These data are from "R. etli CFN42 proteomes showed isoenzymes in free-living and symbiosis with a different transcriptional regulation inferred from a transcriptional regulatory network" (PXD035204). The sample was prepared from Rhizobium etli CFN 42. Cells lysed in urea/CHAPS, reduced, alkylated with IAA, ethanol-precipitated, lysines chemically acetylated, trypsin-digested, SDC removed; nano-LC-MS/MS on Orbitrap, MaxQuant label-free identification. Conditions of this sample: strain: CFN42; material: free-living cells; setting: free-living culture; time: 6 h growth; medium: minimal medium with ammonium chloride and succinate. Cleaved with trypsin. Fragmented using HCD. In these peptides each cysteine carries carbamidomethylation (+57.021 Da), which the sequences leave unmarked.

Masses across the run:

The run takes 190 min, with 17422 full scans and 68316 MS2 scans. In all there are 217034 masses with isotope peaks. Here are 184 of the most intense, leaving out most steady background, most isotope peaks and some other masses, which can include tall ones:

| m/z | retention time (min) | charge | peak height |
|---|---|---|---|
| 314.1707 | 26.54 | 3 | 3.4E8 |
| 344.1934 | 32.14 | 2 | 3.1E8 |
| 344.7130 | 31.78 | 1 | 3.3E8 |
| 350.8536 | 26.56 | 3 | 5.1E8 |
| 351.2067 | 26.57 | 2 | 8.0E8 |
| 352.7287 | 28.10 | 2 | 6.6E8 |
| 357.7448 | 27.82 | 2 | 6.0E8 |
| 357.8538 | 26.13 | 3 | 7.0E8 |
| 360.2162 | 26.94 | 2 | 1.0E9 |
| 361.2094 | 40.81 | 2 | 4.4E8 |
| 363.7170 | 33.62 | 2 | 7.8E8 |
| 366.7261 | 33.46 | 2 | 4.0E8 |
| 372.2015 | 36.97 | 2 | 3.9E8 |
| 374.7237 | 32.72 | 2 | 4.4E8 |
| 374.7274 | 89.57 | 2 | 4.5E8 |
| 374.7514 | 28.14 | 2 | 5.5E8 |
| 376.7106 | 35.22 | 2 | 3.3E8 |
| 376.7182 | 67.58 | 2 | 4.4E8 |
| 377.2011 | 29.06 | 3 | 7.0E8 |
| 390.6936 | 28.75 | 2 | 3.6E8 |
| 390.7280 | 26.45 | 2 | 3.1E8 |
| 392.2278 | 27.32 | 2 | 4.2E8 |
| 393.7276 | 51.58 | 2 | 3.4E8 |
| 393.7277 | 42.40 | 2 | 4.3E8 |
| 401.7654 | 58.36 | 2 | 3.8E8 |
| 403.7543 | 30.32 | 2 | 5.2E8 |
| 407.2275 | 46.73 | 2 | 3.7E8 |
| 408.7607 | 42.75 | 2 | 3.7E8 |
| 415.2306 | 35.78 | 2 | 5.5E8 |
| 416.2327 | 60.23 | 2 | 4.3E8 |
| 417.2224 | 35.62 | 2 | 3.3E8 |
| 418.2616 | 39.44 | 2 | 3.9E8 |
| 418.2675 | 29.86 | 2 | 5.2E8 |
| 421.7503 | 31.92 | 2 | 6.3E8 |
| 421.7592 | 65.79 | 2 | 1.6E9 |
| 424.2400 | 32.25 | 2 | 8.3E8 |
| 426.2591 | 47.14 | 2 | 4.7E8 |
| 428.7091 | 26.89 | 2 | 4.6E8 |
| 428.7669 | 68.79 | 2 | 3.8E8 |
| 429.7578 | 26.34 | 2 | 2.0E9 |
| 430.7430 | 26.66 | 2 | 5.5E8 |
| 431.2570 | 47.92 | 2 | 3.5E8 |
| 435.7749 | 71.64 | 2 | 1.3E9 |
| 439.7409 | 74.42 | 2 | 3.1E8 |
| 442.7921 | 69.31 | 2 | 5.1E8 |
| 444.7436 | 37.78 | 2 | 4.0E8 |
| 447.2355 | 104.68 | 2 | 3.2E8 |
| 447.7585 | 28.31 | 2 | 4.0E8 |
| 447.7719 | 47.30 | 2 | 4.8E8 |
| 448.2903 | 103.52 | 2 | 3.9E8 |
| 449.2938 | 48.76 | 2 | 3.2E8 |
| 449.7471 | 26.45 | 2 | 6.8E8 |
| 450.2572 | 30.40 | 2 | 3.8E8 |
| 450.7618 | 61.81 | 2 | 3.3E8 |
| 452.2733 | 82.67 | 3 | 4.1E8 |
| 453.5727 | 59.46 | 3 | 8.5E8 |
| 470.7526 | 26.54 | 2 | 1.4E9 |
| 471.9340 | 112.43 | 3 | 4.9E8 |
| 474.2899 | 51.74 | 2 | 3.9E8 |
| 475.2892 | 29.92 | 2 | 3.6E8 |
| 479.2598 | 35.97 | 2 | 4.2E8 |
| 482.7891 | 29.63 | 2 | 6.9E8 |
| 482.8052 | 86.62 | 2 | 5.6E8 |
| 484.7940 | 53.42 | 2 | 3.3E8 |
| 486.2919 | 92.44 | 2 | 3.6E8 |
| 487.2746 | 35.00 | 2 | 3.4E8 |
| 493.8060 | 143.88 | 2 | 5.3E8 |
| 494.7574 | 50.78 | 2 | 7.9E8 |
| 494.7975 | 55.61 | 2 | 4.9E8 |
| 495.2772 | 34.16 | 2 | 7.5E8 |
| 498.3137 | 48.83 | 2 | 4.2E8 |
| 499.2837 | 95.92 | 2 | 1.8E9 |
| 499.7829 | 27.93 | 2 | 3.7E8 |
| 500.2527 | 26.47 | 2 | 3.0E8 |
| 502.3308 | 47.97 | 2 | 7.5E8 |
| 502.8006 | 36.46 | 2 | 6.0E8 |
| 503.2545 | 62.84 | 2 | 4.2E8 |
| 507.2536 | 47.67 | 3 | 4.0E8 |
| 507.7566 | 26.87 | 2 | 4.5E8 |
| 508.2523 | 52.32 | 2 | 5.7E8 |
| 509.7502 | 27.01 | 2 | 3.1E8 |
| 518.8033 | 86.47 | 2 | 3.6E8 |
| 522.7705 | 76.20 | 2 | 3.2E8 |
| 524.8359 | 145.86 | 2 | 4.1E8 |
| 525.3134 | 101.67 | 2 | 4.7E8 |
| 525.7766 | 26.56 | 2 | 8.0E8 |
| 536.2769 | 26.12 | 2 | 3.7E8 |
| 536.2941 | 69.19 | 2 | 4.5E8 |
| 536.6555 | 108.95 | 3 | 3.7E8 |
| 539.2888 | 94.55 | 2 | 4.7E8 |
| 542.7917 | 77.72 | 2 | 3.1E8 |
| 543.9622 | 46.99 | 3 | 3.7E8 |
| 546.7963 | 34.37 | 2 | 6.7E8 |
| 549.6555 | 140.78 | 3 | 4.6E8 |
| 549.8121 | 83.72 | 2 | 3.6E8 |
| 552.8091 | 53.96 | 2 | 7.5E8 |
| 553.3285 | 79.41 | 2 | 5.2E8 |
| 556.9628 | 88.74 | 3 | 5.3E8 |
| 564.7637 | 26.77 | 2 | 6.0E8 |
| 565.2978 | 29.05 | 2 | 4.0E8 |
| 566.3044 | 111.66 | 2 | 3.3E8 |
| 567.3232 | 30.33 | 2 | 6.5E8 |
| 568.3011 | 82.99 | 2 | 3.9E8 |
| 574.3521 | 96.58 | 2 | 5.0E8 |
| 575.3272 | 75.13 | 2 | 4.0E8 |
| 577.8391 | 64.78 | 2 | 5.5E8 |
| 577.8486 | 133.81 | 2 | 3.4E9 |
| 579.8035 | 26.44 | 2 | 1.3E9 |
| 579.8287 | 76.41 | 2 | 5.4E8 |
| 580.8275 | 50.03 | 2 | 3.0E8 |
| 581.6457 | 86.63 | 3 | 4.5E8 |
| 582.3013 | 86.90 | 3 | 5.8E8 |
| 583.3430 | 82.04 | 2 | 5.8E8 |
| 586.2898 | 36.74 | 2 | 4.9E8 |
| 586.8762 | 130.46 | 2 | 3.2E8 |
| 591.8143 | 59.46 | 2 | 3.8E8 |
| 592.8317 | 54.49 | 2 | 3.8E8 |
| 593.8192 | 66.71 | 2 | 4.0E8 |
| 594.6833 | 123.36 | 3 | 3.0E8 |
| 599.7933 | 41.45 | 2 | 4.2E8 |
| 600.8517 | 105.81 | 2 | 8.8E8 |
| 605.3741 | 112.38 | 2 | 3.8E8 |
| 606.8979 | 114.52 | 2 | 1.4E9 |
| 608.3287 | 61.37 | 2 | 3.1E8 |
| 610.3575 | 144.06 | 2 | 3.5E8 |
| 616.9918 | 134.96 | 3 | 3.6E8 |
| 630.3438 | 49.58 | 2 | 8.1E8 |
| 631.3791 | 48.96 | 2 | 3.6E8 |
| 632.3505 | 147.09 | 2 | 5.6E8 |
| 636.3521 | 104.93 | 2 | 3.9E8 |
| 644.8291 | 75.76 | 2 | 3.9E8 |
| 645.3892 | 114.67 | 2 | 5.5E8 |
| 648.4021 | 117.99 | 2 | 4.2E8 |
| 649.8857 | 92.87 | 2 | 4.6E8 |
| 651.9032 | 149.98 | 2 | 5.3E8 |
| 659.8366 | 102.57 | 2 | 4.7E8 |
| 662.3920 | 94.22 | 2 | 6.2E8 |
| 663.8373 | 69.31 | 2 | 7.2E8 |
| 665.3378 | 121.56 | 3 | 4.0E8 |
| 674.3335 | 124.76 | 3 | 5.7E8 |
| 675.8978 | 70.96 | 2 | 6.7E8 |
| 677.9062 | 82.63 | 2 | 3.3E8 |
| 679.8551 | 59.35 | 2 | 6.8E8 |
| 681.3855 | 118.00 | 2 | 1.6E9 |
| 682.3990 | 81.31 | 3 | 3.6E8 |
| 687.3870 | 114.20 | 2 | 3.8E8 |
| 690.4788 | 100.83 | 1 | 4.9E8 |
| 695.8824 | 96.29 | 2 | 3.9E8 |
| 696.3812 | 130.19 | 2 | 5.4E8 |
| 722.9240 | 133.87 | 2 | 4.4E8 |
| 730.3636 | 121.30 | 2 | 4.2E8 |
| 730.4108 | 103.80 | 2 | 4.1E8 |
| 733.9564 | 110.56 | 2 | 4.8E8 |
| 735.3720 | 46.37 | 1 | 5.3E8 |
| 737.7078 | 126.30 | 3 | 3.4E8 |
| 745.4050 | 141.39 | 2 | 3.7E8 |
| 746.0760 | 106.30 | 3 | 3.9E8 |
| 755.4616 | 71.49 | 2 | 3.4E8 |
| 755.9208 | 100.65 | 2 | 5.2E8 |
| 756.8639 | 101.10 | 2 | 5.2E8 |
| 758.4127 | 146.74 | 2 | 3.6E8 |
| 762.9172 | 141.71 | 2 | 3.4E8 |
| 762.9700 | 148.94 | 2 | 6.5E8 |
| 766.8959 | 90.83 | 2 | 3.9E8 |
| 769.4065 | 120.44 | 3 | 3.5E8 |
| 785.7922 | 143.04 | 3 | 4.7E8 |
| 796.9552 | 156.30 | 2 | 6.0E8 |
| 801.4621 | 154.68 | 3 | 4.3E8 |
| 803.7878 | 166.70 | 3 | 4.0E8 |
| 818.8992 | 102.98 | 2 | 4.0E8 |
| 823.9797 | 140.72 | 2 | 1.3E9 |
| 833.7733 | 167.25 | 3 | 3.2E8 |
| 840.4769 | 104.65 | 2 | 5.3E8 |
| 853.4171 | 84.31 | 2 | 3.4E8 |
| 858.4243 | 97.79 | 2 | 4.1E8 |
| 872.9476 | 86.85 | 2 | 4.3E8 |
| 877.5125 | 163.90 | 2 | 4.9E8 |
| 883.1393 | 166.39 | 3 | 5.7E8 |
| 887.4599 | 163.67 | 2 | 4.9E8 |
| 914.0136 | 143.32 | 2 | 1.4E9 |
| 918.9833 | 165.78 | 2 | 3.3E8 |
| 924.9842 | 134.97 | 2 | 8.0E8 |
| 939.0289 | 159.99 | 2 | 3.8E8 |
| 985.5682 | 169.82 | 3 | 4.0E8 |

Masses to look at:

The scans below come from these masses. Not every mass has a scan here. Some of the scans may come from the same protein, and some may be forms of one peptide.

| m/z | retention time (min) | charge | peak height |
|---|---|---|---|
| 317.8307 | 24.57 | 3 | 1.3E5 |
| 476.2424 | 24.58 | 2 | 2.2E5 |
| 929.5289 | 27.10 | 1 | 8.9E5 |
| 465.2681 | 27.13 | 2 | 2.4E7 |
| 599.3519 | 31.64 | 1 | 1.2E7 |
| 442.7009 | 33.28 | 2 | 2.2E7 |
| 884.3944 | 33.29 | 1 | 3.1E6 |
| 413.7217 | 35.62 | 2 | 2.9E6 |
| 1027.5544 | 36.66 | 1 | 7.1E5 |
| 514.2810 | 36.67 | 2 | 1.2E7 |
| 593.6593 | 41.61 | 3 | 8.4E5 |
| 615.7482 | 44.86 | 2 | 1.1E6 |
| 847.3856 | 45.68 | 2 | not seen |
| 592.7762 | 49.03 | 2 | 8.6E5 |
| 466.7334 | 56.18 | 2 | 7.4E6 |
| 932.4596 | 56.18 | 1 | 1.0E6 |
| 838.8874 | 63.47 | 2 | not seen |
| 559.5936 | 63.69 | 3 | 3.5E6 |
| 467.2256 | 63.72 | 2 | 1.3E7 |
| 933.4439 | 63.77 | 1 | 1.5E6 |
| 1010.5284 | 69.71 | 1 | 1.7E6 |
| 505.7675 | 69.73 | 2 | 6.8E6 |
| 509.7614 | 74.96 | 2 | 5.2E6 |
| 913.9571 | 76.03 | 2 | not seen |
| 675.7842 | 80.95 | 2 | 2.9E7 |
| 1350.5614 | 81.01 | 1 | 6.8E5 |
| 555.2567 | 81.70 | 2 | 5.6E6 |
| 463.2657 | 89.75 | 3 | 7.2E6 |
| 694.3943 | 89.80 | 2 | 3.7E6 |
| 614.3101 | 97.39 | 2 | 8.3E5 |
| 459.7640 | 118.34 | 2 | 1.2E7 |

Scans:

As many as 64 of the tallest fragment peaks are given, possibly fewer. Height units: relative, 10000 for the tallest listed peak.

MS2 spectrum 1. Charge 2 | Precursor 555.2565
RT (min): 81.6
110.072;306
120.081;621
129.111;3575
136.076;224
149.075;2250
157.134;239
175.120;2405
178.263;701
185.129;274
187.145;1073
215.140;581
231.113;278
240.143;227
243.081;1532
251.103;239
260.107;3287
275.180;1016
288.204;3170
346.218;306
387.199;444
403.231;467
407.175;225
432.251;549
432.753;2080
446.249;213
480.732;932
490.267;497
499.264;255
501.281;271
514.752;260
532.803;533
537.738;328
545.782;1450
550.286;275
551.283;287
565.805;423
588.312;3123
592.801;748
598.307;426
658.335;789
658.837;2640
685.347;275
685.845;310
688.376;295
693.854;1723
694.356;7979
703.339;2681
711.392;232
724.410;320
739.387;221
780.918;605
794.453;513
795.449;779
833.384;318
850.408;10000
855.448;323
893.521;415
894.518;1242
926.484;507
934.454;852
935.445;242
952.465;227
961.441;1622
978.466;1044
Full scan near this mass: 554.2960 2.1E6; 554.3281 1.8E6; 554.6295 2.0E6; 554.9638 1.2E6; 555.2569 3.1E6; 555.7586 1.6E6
Peak labels: 850.408 [y7], 260.107 [b2], 288.204 [y2], 588.312 [y5], 703.339 [y6], 175.120 [y1], 961.441 [y8-NH3], 243.081 [b2-NH3], 978.466 [y8], 480.732 [y8-H2O++], 120.081 [imm. F], 403.231 [y3], 833.384 [y7-NH3], 407.175 [b3]
Match: MQFDGQDLR - 99%

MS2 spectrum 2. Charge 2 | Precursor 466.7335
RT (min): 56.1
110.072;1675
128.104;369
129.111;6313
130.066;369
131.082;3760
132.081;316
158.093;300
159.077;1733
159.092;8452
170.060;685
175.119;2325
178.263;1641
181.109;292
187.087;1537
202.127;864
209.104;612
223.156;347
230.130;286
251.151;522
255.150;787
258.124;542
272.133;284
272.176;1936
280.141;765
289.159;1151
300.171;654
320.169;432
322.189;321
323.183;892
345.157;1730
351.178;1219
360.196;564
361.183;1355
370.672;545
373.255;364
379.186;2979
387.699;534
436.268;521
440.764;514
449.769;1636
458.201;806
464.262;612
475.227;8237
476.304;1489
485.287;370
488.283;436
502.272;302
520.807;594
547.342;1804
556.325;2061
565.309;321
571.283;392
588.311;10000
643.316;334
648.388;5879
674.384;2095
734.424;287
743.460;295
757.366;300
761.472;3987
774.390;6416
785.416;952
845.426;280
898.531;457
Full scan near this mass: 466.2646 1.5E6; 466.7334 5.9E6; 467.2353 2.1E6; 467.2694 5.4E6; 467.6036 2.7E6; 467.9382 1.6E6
Peak labels: 588.311 [y5], 159.092 [imm. W], 475.227 [y4], 774.390 [y6], 131.082 [a2], 379.186 [y6-NH3++], 175.119 [y1], 272.176 [int WL-CO], 159.077 [b2], 345.157 [b3], 361.183 [y3], 458.201 [y4-NH3], 300.171 [int WL], 258.124 [int AW], 387.699 [y6++], 571.283 [y5-NH3], 158.093 [y1-NH3], 757.366 [y6-NH3], 230.130 [int AW-CO], 845.426 [y7]
Match: SAWLNGER - 99%

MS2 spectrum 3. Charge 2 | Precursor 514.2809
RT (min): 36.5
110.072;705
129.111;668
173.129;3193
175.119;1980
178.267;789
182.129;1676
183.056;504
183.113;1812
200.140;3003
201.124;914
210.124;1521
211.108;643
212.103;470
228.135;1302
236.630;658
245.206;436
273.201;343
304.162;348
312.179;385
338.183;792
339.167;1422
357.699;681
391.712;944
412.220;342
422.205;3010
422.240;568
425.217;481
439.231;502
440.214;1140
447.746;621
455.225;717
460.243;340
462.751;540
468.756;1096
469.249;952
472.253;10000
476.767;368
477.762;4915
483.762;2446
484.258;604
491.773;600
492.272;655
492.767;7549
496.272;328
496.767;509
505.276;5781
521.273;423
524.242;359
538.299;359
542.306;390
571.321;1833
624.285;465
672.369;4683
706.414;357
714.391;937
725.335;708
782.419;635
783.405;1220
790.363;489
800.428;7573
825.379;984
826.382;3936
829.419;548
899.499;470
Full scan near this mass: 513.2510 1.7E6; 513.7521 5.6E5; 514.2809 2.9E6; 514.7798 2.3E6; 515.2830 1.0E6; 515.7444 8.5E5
Peak labels: 472.253 [y4], 800.428 [y7], 505.276 [parent-H2O++], 672.369 [y6], 173.129 [int TV-CO], 200.140 [a2], 175.119 [y1], 571.321 [y5], 183.113 [int TV-H2O], 210.124 [b2-H2O], 339.167 [b3-NH3], 228.135 [b2], 783.405 [y7-NH3], 440.214 [b4-NH3], 391.712 [y7-H2O++], 201.124 [int TV], 338.183 [b3-H2O], 455.225 [y4-NH3], 236.630 [y4++], 211.108 [b2-NH3], 782.419 [y7-H2O], 439.231 [b4-H2O], 899.499 [y8], 538.299 [b5-H2O], 304.162 [y2]
Match: QVQTVPAER - 99%

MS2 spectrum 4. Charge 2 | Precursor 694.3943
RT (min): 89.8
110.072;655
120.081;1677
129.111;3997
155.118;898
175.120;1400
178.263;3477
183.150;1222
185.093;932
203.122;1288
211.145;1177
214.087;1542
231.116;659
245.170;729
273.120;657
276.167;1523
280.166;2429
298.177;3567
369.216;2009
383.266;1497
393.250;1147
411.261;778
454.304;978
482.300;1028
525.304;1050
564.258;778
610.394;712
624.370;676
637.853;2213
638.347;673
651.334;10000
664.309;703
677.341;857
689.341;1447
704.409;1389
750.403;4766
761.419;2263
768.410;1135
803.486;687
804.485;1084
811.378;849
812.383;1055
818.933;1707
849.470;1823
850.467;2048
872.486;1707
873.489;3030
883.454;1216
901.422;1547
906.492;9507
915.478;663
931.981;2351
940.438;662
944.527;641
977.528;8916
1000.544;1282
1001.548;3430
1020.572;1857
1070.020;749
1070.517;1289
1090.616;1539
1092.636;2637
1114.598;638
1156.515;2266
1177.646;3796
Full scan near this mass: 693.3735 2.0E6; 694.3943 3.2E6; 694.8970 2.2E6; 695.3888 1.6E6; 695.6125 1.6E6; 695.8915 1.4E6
Peak labels: 651.334 [y6], 906.492 [y9], 977.528 [y10], 750.403 [y7], 1177.646 [y12], 298.177 [b3], 280.166 [b3-H2O], 637.853 [y13++], 369.216 [int PSIA], 849.470 [y8], 1090.616 [y11], 383.266 [a4], 175.120 [y1], 183.150 [a2], 211.145 [b2], 393.250 [b4-H2O], 525.304 [int PSIAGV], 482.300 [b5], 454.304 [a5], 185.093 [int PS], 411.261 [b4], 110.072 [imm. H]
Match: LPSIAGVVPGQHGR - 99%

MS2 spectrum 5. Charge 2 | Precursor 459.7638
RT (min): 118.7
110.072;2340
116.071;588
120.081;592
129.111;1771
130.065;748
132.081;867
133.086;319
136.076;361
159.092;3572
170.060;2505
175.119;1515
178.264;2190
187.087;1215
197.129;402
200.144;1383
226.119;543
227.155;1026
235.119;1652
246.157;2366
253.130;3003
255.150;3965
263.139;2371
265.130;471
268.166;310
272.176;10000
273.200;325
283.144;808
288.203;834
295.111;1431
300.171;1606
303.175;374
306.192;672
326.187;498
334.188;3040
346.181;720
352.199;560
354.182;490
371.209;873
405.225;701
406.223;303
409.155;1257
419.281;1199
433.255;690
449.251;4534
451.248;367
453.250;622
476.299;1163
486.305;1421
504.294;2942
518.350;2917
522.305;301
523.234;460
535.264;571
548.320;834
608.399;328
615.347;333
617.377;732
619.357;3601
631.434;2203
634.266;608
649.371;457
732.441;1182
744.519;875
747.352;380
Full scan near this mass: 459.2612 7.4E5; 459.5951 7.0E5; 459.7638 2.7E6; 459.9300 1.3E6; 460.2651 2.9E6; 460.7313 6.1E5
Peak labels: 272.176 [a2], 449.251 [y4], 619.357 [y6], 159.092 [imm. W], 334.188 [y3-H2O], 253.130 [y2], 110.072 [imm. H], 235.119 [y2-H2O], 300.171 [b2], 732.441 [y7], 371.209 [b3], 548.320 [y5], 433.255 [int VPVH], 116.071 [y1], 352.199 [y3], 451.248 [parent-NH3++], 268.166 [int AVP]
Match: WIAVPVHP - 99%

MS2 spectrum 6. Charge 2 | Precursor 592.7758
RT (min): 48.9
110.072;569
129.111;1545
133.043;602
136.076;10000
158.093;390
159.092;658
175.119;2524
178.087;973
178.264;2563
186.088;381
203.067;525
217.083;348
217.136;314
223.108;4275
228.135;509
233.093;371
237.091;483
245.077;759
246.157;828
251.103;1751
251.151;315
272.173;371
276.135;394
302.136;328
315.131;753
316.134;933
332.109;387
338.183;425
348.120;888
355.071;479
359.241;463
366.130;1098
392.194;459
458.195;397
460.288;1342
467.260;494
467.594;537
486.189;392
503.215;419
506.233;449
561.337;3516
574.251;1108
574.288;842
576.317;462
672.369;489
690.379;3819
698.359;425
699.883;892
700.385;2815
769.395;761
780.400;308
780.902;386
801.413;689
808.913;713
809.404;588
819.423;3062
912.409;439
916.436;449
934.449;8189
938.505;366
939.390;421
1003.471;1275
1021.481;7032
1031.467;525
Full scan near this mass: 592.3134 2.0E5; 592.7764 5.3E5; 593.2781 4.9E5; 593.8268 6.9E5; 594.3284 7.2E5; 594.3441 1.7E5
Peak labels: 136.076 [imm. Y], 934.449 [y8], 1021.481 [y9], 223.108 [a2], 690.379 [y6], 561.337 [y5], 819.423 [y7], 175.119 [y1], 251.103 [b2], 460.288 [y4], 1003.471 [y9-H2O], 366.130 [b3], 348.120 [b3-H2O], 246.157 [y2], 245.077 [int DE], 801.413 [y7-H2O], 203.067 [int SD], 672.369 [y6-H2O], 359.241 [y3], 916.436 [y8-H2O], 939.390 [b8], 158.093 [y1-NH3], 332.109 [int SDE], 233.093 [b2-H2O], 217.083 [int DE-CO]
Match: YSDEETTLAR - 99%

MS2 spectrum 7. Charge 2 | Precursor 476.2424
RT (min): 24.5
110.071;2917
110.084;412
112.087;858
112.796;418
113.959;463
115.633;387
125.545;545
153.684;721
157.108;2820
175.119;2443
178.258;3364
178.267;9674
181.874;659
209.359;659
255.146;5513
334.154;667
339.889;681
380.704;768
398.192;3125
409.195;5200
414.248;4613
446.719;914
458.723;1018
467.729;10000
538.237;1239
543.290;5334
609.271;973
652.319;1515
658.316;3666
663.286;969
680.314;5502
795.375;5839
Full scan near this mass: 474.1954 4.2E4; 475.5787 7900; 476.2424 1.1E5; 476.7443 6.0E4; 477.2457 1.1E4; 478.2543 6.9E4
Peak labels: 467.729 [parent-NH3++], 795.375 [y7], 255.146 [y2-NH3], 680.314 [b6], 543.290 [y5], 409.195 [b3], 414.248 [y4], 658.316 [y6], 398.192 [y7++], 110.071 [imm. H], 157.108 [y1-H2O], 175.119 [y1], 652.319 [a6], 538.237 [b4], 609.271 [b5], 663.286 [b6-NH3], 112.087 [imm. R-NH3]
Match: RHDEAAPR - 99%

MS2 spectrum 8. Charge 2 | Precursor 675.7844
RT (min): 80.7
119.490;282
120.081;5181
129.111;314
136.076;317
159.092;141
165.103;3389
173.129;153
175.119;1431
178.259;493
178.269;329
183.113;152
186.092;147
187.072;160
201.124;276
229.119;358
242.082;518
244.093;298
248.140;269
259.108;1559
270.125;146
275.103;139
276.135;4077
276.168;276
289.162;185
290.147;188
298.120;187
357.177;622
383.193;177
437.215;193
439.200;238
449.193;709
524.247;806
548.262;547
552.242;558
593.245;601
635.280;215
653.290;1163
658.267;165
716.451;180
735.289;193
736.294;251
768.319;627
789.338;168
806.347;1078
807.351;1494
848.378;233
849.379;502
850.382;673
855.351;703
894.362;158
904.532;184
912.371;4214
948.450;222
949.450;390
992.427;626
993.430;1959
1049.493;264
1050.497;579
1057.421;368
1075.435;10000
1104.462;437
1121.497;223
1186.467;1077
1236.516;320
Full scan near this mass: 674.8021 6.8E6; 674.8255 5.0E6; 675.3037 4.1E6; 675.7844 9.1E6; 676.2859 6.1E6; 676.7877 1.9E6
Peak labels: 1075.435 [y9], 120.081 [imm. F], 912.371 [y8], 276.135 [b2], 259.108 [b2-NH3], 175.119 [y1], 653.290 [y5], 1186.467 [y10-NH3], 524.247 [y4], 855.351 [y7], 768.319 [y6], 593.245 [y10-H2O++], 1057.421 [y9-H2O], 136.076 [imm. Y], 248.140 [a2], 439.200 [b3], 635.280 [y5-H2O], 437.215 [y3], 290.147 [y2], 894.362 [y8-H2O]
Match: FQYGSDESFDR - 99%

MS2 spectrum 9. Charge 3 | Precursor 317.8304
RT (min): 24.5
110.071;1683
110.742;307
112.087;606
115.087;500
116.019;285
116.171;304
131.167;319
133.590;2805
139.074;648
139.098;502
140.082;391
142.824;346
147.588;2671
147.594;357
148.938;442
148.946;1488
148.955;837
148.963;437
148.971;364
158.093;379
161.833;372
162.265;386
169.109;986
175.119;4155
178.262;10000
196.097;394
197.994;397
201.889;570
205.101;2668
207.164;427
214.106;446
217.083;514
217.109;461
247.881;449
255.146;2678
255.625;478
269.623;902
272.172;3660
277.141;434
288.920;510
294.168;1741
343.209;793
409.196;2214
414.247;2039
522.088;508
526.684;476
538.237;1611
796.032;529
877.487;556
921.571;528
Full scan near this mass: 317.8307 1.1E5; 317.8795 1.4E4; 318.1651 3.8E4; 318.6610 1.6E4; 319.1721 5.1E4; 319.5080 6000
The same neutral mass as scan 7, at another charge and at about the same time. The peaks in common include scan 7's b3, b4, y1 and y4.
Peak labels: 175.119 [y1], 272.172 [y2], 255.146 [y2-NH3], 147.588 [b2++], 205.101 [b3++], 409.196 [b3], 414.247 [y4], 294.168 [b2], 110.071 [imm. H], 538.237 [b4], 269.623 [b4++], 343.209 [y3], 139.074 [b2-NH3++], 112.087 [imm. R-NH3], 277.141 [b2-NH3], 196.097 [b3-H2O++], 158.093 [y1-NH3]
Match: RHDEAAPR - 99%

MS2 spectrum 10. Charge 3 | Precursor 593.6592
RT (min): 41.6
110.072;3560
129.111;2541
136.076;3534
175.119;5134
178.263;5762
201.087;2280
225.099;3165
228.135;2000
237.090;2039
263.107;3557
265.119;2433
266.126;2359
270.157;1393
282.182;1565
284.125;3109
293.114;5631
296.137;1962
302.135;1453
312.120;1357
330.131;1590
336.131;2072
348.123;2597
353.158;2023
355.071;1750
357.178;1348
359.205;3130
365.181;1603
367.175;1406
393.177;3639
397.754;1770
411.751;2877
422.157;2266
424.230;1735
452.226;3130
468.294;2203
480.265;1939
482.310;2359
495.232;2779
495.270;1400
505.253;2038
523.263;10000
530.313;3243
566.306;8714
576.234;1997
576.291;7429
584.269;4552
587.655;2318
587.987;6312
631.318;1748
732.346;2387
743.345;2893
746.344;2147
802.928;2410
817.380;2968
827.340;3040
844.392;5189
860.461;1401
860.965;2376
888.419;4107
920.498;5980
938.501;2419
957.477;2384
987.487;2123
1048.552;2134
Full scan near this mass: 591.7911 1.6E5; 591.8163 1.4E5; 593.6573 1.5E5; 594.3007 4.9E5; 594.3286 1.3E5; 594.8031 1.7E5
Peak labels: 587.987 [parent-NH3+++], 844.392 [y8], 175.119 [y1], 110.072 [imm. H], 743.345 [y7], 411.751 [b7++], 802.928 [b15++], 957.477 [y9], 587.655 [parent-H2O+++], 468.294 [b8++], 270.157 [b4++]
Match: RRPEGIILTGGSHTER - 90%

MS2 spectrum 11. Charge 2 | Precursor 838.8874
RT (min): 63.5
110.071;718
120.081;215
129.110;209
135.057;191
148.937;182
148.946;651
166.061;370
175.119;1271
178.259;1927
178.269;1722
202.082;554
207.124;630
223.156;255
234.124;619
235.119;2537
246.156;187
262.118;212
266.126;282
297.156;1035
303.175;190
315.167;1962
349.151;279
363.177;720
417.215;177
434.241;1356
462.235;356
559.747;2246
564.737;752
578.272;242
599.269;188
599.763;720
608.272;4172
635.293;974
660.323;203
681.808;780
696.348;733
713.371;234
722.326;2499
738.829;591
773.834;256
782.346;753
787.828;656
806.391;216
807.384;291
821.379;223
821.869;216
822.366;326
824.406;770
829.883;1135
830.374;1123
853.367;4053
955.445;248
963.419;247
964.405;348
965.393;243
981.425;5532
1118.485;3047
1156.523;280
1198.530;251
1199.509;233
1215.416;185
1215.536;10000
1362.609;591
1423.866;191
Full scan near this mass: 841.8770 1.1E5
Peak labels: 1215.536 [y11], 981.425 [y9], 608.272 [y11++], 853.367 [y8], 1118.485 [y10], 235.119 [int PH], 722.326 [y7], 559.747 [y10++], 315.167 [b3], 434.241 [a4], 175.119 [y1], 829.883 [parent-H2O++], 830.374 [parent-NH3++], 297.156 [b3-H2O], 635.293 [y6], 681.808 [y12++], 824.406 [b7], 782.346 [y14++], 696.348 [b6], 599.763 [y11-NH3++], 363.177 [int PHQ], 110.071 [imm. H], 207.124 [int PH-CO], 234.124 [int NF-CO], 738.829 [y13++], 1362.609 [y12], 202.082 [int SN], 462.235 [b4], 964.405 [y9-NH3], 807.384 [b7-NH3], 266.126 [int HQ], 1156.523 [b11], 349.151 [int SNF], 773.834 [y14-NH3++], 955.445 [b8], 963.419 [y9-H2O], 578.272 [y5], 806.391 [b7-H2O], 120.081 [imm. F], 262.118 [int NF], 303.175 [y2], 599.269 [y11-H2O++]
Match: LSNFPHQMSGGMSQR - 99%

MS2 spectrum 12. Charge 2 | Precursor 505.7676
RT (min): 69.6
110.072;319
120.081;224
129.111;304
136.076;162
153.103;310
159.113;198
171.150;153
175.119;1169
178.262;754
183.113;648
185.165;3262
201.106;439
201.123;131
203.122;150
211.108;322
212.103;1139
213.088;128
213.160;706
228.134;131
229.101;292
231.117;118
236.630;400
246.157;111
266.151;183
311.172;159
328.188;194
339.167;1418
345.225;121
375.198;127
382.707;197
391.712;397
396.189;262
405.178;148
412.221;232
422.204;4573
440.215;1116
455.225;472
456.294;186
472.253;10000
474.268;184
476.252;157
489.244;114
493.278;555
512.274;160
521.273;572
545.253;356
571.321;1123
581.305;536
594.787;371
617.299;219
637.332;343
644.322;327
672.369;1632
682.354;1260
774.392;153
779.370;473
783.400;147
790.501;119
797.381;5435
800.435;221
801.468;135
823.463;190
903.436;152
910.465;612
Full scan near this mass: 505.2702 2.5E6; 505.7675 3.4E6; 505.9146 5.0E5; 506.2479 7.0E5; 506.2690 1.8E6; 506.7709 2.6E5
Relative to scan 3, this peptide measures about 17.03 Da lighter. Recurring here: that scan's y1, y4, y4++, y5, y6 and y7. Moved by the same mass: scan 3's b2 to 211.108.
Peak labels: 472.253 [y4], 422.204 [b4-H2O], 672.369 [y6], 339.167 [b3], 175.119 [y1], 571.321 [y5], 440.215 [b4], 183.113 [a2], 521.273 [b5-H2O], 455.225 [y4-NH3], 236.630 [y4++], 391.712 [y7-H2O++], 211.108 [b2], 412.221 [a4], 800.435 [y7], 311.172 [a3], 783.400 [y7-NH3], 201.123 [int TV], 228.134 [int VQ], 375.198 [y3]
Match: (-17.03)-QVQTVPAER - 99%
Further peaks fit a co-eluting peptide: VIDTSTAFR, charge 2, m/z 505.27; its peaks: 213.160 [b2], 328.188 [b3], 581.305 [y5], 682.354 [y6], 797.381 [y7], 910.465 [y8]

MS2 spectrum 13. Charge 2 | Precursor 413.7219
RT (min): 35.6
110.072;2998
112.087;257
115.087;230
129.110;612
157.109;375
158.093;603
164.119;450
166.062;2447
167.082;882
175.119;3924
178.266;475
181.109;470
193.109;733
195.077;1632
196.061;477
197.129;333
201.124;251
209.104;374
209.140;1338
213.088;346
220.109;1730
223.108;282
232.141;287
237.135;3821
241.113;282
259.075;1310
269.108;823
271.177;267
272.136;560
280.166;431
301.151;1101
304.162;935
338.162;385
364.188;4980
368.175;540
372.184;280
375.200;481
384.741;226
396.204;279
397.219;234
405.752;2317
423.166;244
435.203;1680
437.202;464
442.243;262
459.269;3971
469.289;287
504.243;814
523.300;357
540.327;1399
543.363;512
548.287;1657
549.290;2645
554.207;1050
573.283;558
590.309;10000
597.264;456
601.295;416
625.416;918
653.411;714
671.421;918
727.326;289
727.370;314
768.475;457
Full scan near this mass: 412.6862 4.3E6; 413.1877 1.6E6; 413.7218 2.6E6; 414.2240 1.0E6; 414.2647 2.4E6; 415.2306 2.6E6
Peak labels: 590.309 [y5], 364.188 [y6++], 459.269 [y4], 175.119 [y1], 237.135 [b2], 110.072 [imm. H], 209.140 [a2], 269.108 [int HM], 158.093 [y1-NH3], 272.136 [y2-NH3], 573.283 [y5-NH3], 368.175 [b3], 157.109 [y1-H2O], 727.370 [y6], 241.113 [int HM-CO], 442.243 [y4-NH3], 112.087 [imm. R-NH3]
Match: VHMGLNR - 95%
Further peaks fit a co-eluting peptide: RQALAIR, charge 2, m/z 414.26; its peaks: 469.289 [b4], 540.327 [b5], 543.363 [y5], 653.411 [b6], 671.421 [y6]

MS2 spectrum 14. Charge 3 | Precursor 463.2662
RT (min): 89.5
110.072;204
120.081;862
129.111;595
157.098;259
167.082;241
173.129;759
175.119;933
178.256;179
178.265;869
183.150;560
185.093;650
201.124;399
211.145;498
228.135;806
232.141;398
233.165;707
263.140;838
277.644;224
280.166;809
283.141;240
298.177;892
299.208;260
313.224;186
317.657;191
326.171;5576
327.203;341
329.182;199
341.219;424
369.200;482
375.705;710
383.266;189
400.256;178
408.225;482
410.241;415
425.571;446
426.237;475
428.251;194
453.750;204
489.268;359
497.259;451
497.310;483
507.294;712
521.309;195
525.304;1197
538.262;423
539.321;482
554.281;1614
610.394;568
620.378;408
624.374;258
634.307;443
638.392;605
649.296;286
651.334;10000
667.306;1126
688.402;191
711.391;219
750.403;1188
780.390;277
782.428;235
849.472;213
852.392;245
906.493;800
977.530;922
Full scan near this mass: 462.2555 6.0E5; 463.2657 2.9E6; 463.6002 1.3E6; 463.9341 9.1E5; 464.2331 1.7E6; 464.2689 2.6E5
Same neutral mass as scan 4, at another charge and at about the same time. Shared peaks include scan 4's b2, b3, y1, y6, y7, y8, y9 and y10.
Peak labels: 651.334 [y6], 326.171 [y6++], 554.281 [y5], 525.304 [int PSIAGV], 750.403 [y7], 175.119 [y1], 977.530 [y10], 298.177 [b3], 280.166 [b3-H2O], 228.135 [int AGV], 906.493 [y9], 173.129 [int SI-CO], 375.705 [y7++], 185.093 [int PS], 638.392 [b7], 610.394 [a7], 183.150 [a2], 211.145 [b2], 369.200 [y3], 539.321 [b6], 426.237 [int PSIAG], 497.259 [y4], 425.571 [y13+++], 634.307 [y6-NH3], 341.219 [int IAGV], 620.378 [b7-H2O], 201.124 [int SI], 232.141 [y2], 489.268 [y10++], 327.203 [int AGVV], 157.098 [int GV], 167.082 [int PS-H2O], 283.141 [int PGQ], 277.644 [y5++], 849.472 [y8], 453.750 [y9++], 110.072 [imm. H], 329.182 [int SIAG], 521.309 [b6-H2O], 317.657 [y6-NH3++]
Match: LPSIAGVVPGQHGR - 99%

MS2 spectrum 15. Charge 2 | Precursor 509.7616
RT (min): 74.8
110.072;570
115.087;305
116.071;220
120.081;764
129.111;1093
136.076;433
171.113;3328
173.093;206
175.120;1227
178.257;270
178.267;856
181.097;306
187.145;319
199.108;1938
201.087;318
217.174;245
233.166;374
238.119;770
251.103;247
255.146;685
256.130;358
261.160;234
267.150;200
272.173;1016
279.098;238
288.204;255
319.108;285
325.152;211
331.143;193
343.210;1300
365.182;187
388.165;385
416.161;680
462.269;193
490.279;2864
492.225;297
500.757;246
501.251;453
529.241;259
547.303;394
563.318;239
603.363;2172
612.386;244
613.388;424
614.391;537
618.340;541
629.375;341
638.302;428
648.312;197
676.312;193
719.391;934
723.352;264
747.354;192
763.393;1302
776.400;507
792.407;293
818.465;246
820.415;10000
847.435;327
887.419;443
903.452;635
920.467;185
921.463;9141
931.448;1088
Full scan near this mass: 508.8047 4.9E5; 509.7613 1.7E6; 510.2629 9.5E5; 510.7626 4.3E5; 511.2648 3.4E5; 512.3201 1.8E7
Peak labels: 820.415 [y7], 921.463 [y8], 171.113 [a2], 490.279 [y4], 603.363 [y5], 199.108 [b2], 763.393 [y6], 343.210 [y3], 175.120 [y1], 272.173 [y2], 238.119 [b3-H2O], 120.081 [imm. F], 255.146 [y2-NH3], 416.161 [b4], 903.452 [y8-H2O], 501.251 [parent-NH3++], 388.165 [a4], 233.166 [int LF-CO], 256.130 [b3], 181.097 [b2-H2O], 492.225 [int CLFA], 319.108 [int TGC], 529.241 [b5], 500.757 [parent-H2O++], 261.160 [int LF], 331.143 [int GCL], 676.312 [b6], 747.354 [b7]
Match: PTGCLFAPR - 99%

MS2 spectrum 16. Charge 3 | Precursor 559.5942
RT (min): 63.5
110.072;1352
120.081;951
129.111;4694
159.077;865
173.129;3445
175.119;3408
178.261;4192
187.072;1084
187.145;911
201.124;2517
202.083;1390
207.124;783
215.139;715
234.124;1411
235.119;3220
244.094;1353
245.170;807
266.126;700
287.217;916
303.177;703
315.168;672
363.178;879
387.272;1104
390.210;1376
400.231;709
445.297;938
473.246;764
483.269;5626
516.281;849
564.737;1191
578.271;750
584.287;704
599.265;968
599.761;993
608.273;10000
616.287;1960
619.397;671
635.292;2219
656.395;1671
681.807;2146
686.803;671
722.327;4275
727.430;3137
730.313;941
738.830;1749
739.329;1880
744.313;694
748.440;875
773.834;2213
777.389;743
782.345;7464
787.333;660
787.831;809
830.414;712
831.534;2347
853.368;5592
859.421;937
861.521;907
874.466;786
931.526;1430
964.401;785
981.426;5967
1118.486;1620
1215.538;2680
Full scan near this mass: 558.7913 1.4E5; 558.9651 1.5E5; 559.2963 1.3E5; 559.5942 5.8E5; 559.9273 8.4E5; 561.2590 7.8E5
The same neutral mass as scan 11, in a different charge state and at about the same time. Recurring here: scan 11's y8, y9, y10, y11, y11++, y12++, y13++ and y14++.
Peak labels: 608.273 [y11++], 782.345 [y14++], 981.426 [y9], 853.368 [y8], 722.327 [y7], 173.129 [a2], 175.119 [y1], 235.119 [int PH], 1215.538 [y11], 201.124 [b2], 635.292 [y6], 773.834 [y14-NH3++], 681.807 [y12++], 739.329 [y13++ isotope], 738.830 [y13++], 1118.486 [y10], 202.083 [int SN], 390.210 [y3], 110.072 [imm. H], 599.761 [y11-NH3++], 599.265 [y11-H2O++], 120.081 [imm. F], 730.313 [y13-NH3++], 363.178 [int PHQ], 964.401 [y9-NH3], 207.124 [int PH-CO], 578.271 [y5], 303.177 [y2], 266.126 [int HQ], 315.168 [b3]
Match: LSNFPHQMSGGMSQR - 99%

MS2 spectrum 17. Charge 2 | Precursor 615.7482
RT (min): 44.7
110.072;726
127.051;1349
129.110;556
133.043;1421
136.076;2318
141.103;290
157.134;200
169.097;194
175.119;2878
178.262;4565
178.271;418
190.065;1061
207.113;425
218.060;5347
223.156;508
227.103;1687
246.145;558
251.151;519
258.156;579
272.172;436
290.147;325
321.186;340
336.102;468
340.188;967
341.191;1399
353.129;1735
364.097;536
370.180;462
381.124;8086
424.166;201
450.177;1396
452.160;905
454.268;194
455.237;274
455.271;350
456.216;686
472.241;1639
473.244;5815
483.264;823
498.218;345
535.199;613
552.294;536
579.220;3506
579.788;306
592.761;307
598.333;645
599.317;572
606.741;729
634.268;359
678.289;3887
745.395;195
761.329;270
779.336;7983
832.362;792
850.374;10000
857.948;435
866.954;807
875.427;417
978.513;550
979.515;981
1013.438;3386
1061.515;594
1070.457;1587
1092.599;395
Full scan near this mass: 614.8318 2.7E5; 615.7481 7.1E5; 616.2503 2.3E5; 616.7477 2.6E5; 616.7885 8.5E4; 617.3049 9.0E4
Peak labels: 850.374 [y7], 381.124 [b3], 779.336 [y6], 218.060 [b2], 678.289 [y5], 579.220 [y4], 1013.438 [y8], 175.119 [y1], 136.076 [imm. Y], 353.129 [a3], 1070.457 [y9], 133.043 [a1], 450.177 [y3], 190.065 [a2], 452.160 [b4], 832.362 [y7-H2O], 606.741 [parent-H2O++], 535.199 [b5-H2O], 634.268 [b6-H2O], 498.218 [y8-H2O++], 290.147 [y2], 761.329 [y6-H2O], 424.166 [a4]
Match: CGYATVECDR - 99%

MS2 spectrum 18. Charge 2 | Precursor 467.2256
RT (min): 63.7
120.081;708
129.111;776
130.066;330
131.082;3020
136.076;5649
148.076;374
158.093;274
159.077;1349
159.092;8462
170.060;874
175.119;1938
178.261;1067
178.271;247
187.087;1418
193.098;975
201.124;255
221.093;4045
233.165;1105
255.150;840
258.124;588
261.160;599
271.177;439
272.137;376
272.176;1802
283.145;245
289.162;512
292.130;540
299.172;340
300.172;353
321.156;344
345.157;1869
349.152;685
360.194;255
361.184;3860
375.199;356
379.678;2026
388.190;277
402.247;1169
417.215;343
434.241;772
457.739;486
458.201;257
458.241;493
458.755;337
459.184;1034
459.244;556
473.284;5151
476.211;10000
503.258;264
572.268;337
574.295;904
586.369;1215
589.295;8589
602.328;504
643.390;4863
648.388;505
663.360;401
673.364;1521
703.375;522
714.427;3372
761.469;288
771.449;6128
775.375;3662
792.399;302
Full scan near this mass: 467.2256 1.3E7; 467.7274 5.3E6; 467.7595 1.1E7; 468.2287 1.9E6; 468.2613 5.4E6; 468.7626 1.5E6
Against scan 2, the neutral mass is about 0.98 Da heavier. Recurring here: scan 2's b2, b3, y1 and y3. Moved by the same mass, divided by the ion's charge: scan 2's y4 to 476.211, y5 to 589.295, y6 to 775.375, y6++ to 388.190.
Peak labels: 476.211 [y4], 589.295 [y5], 159.092 [imm. W], 361.184 [y3], 775.375 [y6], 131.082 [a2], 379.678 [y6-NH3++], 175.119 [y1], 345.157 [b3], 272.176 [int WL-CO], 159.077 [b2], 459.184 [y4-NH3], 258.124 [int AW], 458.241 [b4], 300.172 [int WL], 572.268 [y5-NH3], 388.190 [y6++], 158.093 [y1-NH3], 458.201 [y4-H2O]
Match: SAWLN(+0.98)GER - 99%

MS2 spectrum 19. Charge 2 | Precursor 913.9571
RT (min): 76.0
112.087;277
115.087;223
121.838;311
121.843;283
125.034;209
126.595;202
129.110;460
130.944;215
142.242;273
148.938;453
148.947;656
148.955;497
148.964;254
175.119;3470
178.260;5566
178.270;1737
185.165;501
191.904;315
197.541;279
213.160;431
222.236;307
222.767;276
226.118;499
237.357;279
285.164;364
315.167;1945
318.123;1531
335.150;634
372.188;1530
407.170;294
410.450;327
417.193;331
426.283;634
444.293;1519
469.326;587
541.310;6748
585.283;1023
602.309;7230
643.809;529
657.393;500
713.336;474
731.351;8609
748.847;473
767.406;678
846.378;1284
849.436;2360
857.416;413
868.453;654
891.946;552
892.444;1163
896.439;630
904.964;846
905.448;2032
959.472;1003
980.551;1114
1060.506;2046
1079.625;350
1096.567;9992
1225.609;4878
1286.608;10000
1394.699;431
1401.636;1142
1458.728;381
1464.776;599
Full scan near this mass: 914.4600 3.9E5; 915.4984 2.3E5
Peak labels: 1286.608 [y11], 1096.567 [b10], 731.351 [y6], 602.309 [y5], 541.310 [b5], 1225.609 [b11], 175.119 [y1], 1060.506 [y9], 905.448 [parent-NH3++], 318.123 [y2-NH3], 846.378 [y7], 1401.636 [y12], 585.283 [y5-NH3], 959.472 [y8], 767.406 [b7], 868.453 [b8], 335.150 [y2], 426.283 [b4], 643.809 [y11++], 185.165 [a2], 713.336 [y6-H2O], 213.160 [b2], 857.416 [y15++], 417.193 [y3-NH3], 112.087 [imm. R-NH3]
Match: IVGRDPETLDEPAVCR - 99%

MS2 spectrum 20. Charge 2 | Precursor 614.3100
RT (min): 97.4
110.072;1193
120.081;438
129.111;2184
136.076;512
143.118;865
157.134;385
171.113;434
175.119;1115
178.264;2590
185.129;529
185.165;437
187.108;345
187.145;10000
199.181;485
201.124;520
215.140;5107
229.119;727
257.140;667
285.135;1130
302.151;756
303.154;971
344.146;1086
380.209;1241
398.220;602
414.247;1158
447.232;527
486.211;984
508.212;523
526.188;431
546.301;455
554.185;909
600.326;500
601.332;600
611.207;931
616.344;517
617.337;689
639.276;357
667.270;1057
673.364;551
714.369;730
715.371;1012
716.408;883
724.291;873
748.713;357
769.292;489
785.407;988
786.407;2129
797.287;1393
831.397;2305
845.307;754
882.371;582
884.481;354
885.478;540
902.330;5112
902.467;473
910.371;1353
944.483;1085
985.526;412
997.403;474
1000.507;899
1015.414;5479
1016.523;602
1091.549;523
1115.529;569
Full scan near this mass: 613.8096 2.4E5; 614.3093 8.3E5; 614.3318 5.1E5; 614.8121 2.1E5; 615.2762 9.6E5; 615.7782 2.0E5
Peak labels: 414.247 [y4], 175.119 [y1], 344.146 [b3], 785.407 [y7], 714.369 [y6], 229.119 [b2], 201.124 [a2], 600.326 [y5], 884.481 [y8]
Match: LDDVANWPAAR - 90%

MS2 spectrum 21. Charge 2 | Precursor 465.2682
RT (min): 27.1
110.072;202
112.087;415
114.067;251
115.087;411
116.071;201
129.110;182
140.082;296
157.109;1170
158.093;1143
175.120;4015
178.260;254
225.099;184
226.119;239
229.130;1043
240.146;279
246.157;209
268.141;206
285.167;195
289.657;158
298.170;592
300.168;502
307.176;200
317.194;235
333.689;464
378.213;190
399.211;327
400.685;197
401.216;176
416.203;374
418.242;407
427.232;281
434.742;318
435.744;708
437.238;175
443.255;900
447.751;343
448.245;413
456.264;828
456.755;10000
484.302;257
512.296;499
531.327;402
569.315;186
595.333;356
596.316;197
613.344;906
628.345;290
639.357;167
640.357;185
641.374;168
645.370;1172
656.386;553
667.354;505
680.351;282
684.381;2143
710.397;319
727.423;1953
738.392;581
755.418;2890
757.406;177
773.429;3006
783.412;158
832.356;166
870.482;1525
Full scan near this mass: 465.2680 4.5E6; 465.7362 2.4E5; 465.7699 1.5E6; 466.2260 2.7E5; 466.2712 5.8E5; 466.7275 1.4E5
Peak labels: 456.755 [parent-NH3++], 175.120 [y1], 773.429 [y7], 755.418 [b7], 684.381 [b6], 727.423 [a7], 645.370 [y6], 157.109 [y1-H2O], 158.093 [y1-NH3], 229.130 [y2-NH3], 613.344 [b5], 456.264 [parent-H2O++], 298.170 [b5-H2O++], 738.392 [b7-NH3], 656.386 [a6], 667.354 [b6-NH3], 300.168 [y3-NH3], 512.296 [b4], 333.689 [b6-H2O++], 112.087 [imm. R-NH3], 418.242 [y4], 531.327 [y5], 595.333 [b5-H2O], 399.211 [b3], 628.345 [y6-NH3], 484.302 [a4], 317.194 [y3], 246.157 [y2], 268.141 [b2-NH3], 307.176 [b5++], 596.316 [b5-NH3], 285.167 [b2], 378.213 [b7++], 401.216 [y4-NH3]
Match: RQNLTAAR - 99%

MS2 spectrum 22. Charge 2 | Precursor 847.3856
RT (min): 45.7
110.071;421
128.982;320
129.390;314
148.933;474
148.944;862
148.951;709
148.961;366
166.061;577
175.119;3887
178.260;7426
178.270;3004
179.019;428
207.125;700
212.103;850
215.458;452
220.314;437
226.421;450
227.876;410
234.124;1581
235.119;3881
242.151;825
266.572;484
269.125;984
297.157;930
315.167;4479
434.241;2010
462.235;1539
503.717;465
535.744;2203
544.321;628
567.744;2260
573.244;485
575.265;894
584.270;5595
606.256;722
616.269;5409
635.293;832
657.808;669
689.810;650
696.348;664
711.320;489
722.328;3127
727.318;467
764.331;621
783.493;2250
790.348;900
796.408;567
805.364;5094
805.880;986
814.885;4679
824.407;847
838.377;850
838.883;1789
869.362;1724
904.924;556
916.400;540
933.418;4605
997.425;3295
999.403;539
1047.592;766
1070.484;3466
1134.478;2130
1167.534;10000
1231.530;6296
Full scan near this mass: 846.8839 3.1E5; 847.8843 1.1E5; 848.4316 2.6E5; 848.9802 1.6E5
Peak labels: 1167.534 [y11-CH4SO], 1231.530 [y11], 584.270 [y11-CH4SO++], 616.269 [y11++], 805.364 [y8-CH4SO], 814.885 [parent-CH4SO++], 933.418 [y9-CH4SO], 315.167 [b3], 175.119 [y1], 1070.484 [y10-CH4SO], 997.425 [y9], 722.328 [y7], 567.744 [y10++], 535.744 [y10-CH4SO++], 1134.478 [y10], 434.241 [a4], 838.883 [parent-NH3++ isotope], 869.362 [y8], 462.235 [b4], 297.157 [b3-H2O], 790.348 [y14++], 838.377 [parent-NH3++], 824.407 [b7], 635.293 [y6], 657.808 [y12-CH4SO++], 696.348 [b6], 689.810 [y12++], 796.408 [a7], 110.071 [imm. H]
Match: LSNFPHQM(+15.99)SGGMSQR as its M+1 isotope - 99%

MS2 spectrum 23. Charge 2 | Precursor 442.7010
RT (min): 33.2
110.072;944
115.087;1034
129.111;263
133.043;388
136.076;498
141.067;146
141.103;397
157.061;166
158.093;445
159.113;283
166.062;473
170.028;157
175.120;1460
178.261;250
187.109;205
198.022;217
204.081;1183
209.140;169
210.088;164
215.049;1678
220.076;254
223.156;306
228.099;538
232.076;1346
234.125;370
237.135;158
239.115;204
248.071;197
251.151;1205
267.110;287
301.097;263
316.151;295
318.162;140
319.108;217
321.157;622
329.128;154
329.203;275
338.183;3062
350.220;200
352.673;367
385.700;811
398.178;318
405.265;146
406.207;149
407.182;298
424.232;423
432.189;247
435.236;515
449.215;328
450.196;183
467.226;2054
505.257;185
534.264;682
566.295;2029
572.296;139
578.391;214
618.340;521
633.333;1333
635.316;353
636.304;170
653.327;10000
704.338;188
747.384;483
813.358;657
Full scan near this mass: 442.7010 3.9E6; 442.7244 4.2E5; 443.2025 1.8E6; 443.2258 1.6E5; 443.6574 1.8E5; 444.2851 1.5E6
Peak labels: 653.327 [y5], 338.183 [y2], 467.226 [y3], 566.295 [y4], 175.120 [y1], 232.076 [b2], 204.081 [a2], 813.358 [y6], 321.157 [y2-NH3], 136.076 [imm. Y], 158.093 [y1-NH3], 133.043 [imm. C(cam)], 635.316 [y5-H2O], 449.215 [y3-H2O], 398.178 [y6-H2O++], 407.182 [y6++], 316.151 [int SVE], 159.113 [int SV-CO], 301.097 [b3-H2O], 220.076 [int CS-CO], 319.108 [b3], 187.109 [int SV], 248.071 [int CS], 450.196 [y3-NH3], 636.304 [y5-NH3], 318.162 [y5-H2O++]
Match: ACSVEYR - 99%

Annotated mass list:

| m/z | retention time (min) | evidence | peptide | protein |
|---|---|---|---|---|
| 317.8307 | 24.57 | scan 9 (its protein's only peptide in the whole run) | RHDEAAPR | Hypothetical conserved protein (Q2KA72) (rests on one peptide) |
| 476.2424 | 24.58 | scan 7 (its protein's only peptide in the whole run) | RHDEAAPR | Hypothetical conserved protein (Q2KA72) (rests on one peptide) |
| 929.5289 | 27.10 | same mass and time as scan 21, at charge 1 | RQNLTAAR | Hypothetical conserved protein (Q2K7Y5) |
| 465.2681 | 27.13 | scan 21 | RQNLTAAR | Hypothetical conserved protein (Q2K7Y5) |
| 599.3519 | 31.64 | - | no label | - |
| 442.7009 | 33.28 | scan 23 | ACSVEYR | Hypothetical conserved protein (Q2K7Y5) |
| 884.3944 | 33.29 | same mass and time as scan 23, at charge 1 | ACSVEYR | Hypothetical conserved protein (Q2K7Y5) |
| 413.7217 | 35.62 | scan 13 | VHMGLNR | dppDch1 |
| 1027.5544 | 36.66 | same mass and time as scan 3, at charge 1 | QVQTVPAER | Hypothetical conserved protein (Q2K7Y5) |
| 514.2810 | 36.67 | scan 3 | QVQTVPAER | Hypothetical conserved protein (Q2K7Y5) |
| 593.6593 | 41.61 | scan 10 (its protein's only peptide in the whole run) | RRPEGIILTGGSHTER | Probable transcriptional regulator protein, LacI family (Q2K1I8) (rests on one peptide) |
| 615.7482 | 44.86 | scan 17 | CGYATVECDR | dppDch1 |
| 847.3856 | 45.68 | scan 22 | LSNFPHQM(+15.99)SGGMSQR as its M+1 isotope | dppDch1 |
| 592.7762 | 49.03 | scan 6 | YSDEETTLAR | Probable aminopeptidase protein (Q2KDI3) |
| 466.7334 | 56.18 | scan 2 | SAWLNGER | Probable aminopeptidase protein (Q2KDI3) |
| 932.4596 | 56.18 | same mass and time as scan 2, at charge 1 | SAWLNGER | Probable aminopeptidase protein (Q2KDI3) |
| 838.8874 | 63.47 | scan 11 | LSNFPHQMSGGMSQR | dppDch1 |
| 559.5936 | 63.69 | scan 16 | LSNFPHQMSGGMSQR | dppDch1 |
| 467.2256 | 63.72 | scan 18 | SAWLN(+0.98)GER | Probable aminopeptidase protein (Q2KDI3) |
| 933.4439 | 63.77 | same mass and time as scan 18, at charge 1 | SAWLN(+0.98)GER | Probable aminopeptidase protein (Q2KDI3) |
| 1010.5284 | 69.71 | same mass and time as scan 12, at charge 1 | (-17.03)-QVQTVPAER | Hypothetical conserved protein (Q2K7Y5) |
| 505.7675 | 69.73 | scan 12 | (-17.03)-QVQTVPAER | Hypothetical conserved protein (Q2K7Y5) |
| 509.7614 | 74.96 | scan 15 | PTGCLFAPR | dppDch1 |
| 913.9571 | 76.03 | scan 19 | IVGRDPETLDEPAVCR | cobD |
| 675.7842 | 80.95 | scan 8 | FQYGSDESFDR | Probable aminopeptidase protein (Q2KDI3) |
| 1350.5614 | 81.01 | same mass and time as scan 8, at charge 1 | FQYGSDESFDR | Probable aminopeptidase protein (Q2KDI3) |
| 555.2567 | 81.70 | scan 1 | MQFDGQDLR | dppDch1 |
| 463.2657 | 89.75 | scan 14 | LPSIAGVVPGQHGR | dppDch1 |
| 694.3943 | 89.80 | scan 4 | LPSIAGVVPGQHGR | dppDch1 |
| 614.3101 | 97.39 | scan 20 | LDDVANWPAAR | cobD |
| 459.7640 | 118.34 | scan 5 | WIAVPVHP | Hypothetical conserved protein (Q2K7Y5) |

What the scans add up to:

- Scans 1, 4, 11, 13, 14, 15, 16, 17 and 22: 6 peptides of Dipeptide ABC transporter, ATP-binding protein (dppDch1, Q2KC83). These scans cover residues 68-76, 118-124, 147-161 and 267-299 of its 338 residues.
- Scans 2, 6, 8 and 18: 3 peptides of Probable aminopeptidase protein (RHE_CH00280, Q2KDI3). These scans cover residues 67-87 and 207-214 of its 417 residues.
- Scans 3, 5, 12, 21 and 23: 4 peptides of Hypothetical conserved protein (RHE_CH02271, Q2K7Y5). These scans cover residues 92-99, 188-203 and 234-241 of its 241 residues.
- Scans 19 and 20: 2 peptides of Cobalamin biosynthesis protein CobD (cobD, Q2K7C8). These scans cover residues 134-149 and 208-218 of its 326 residues.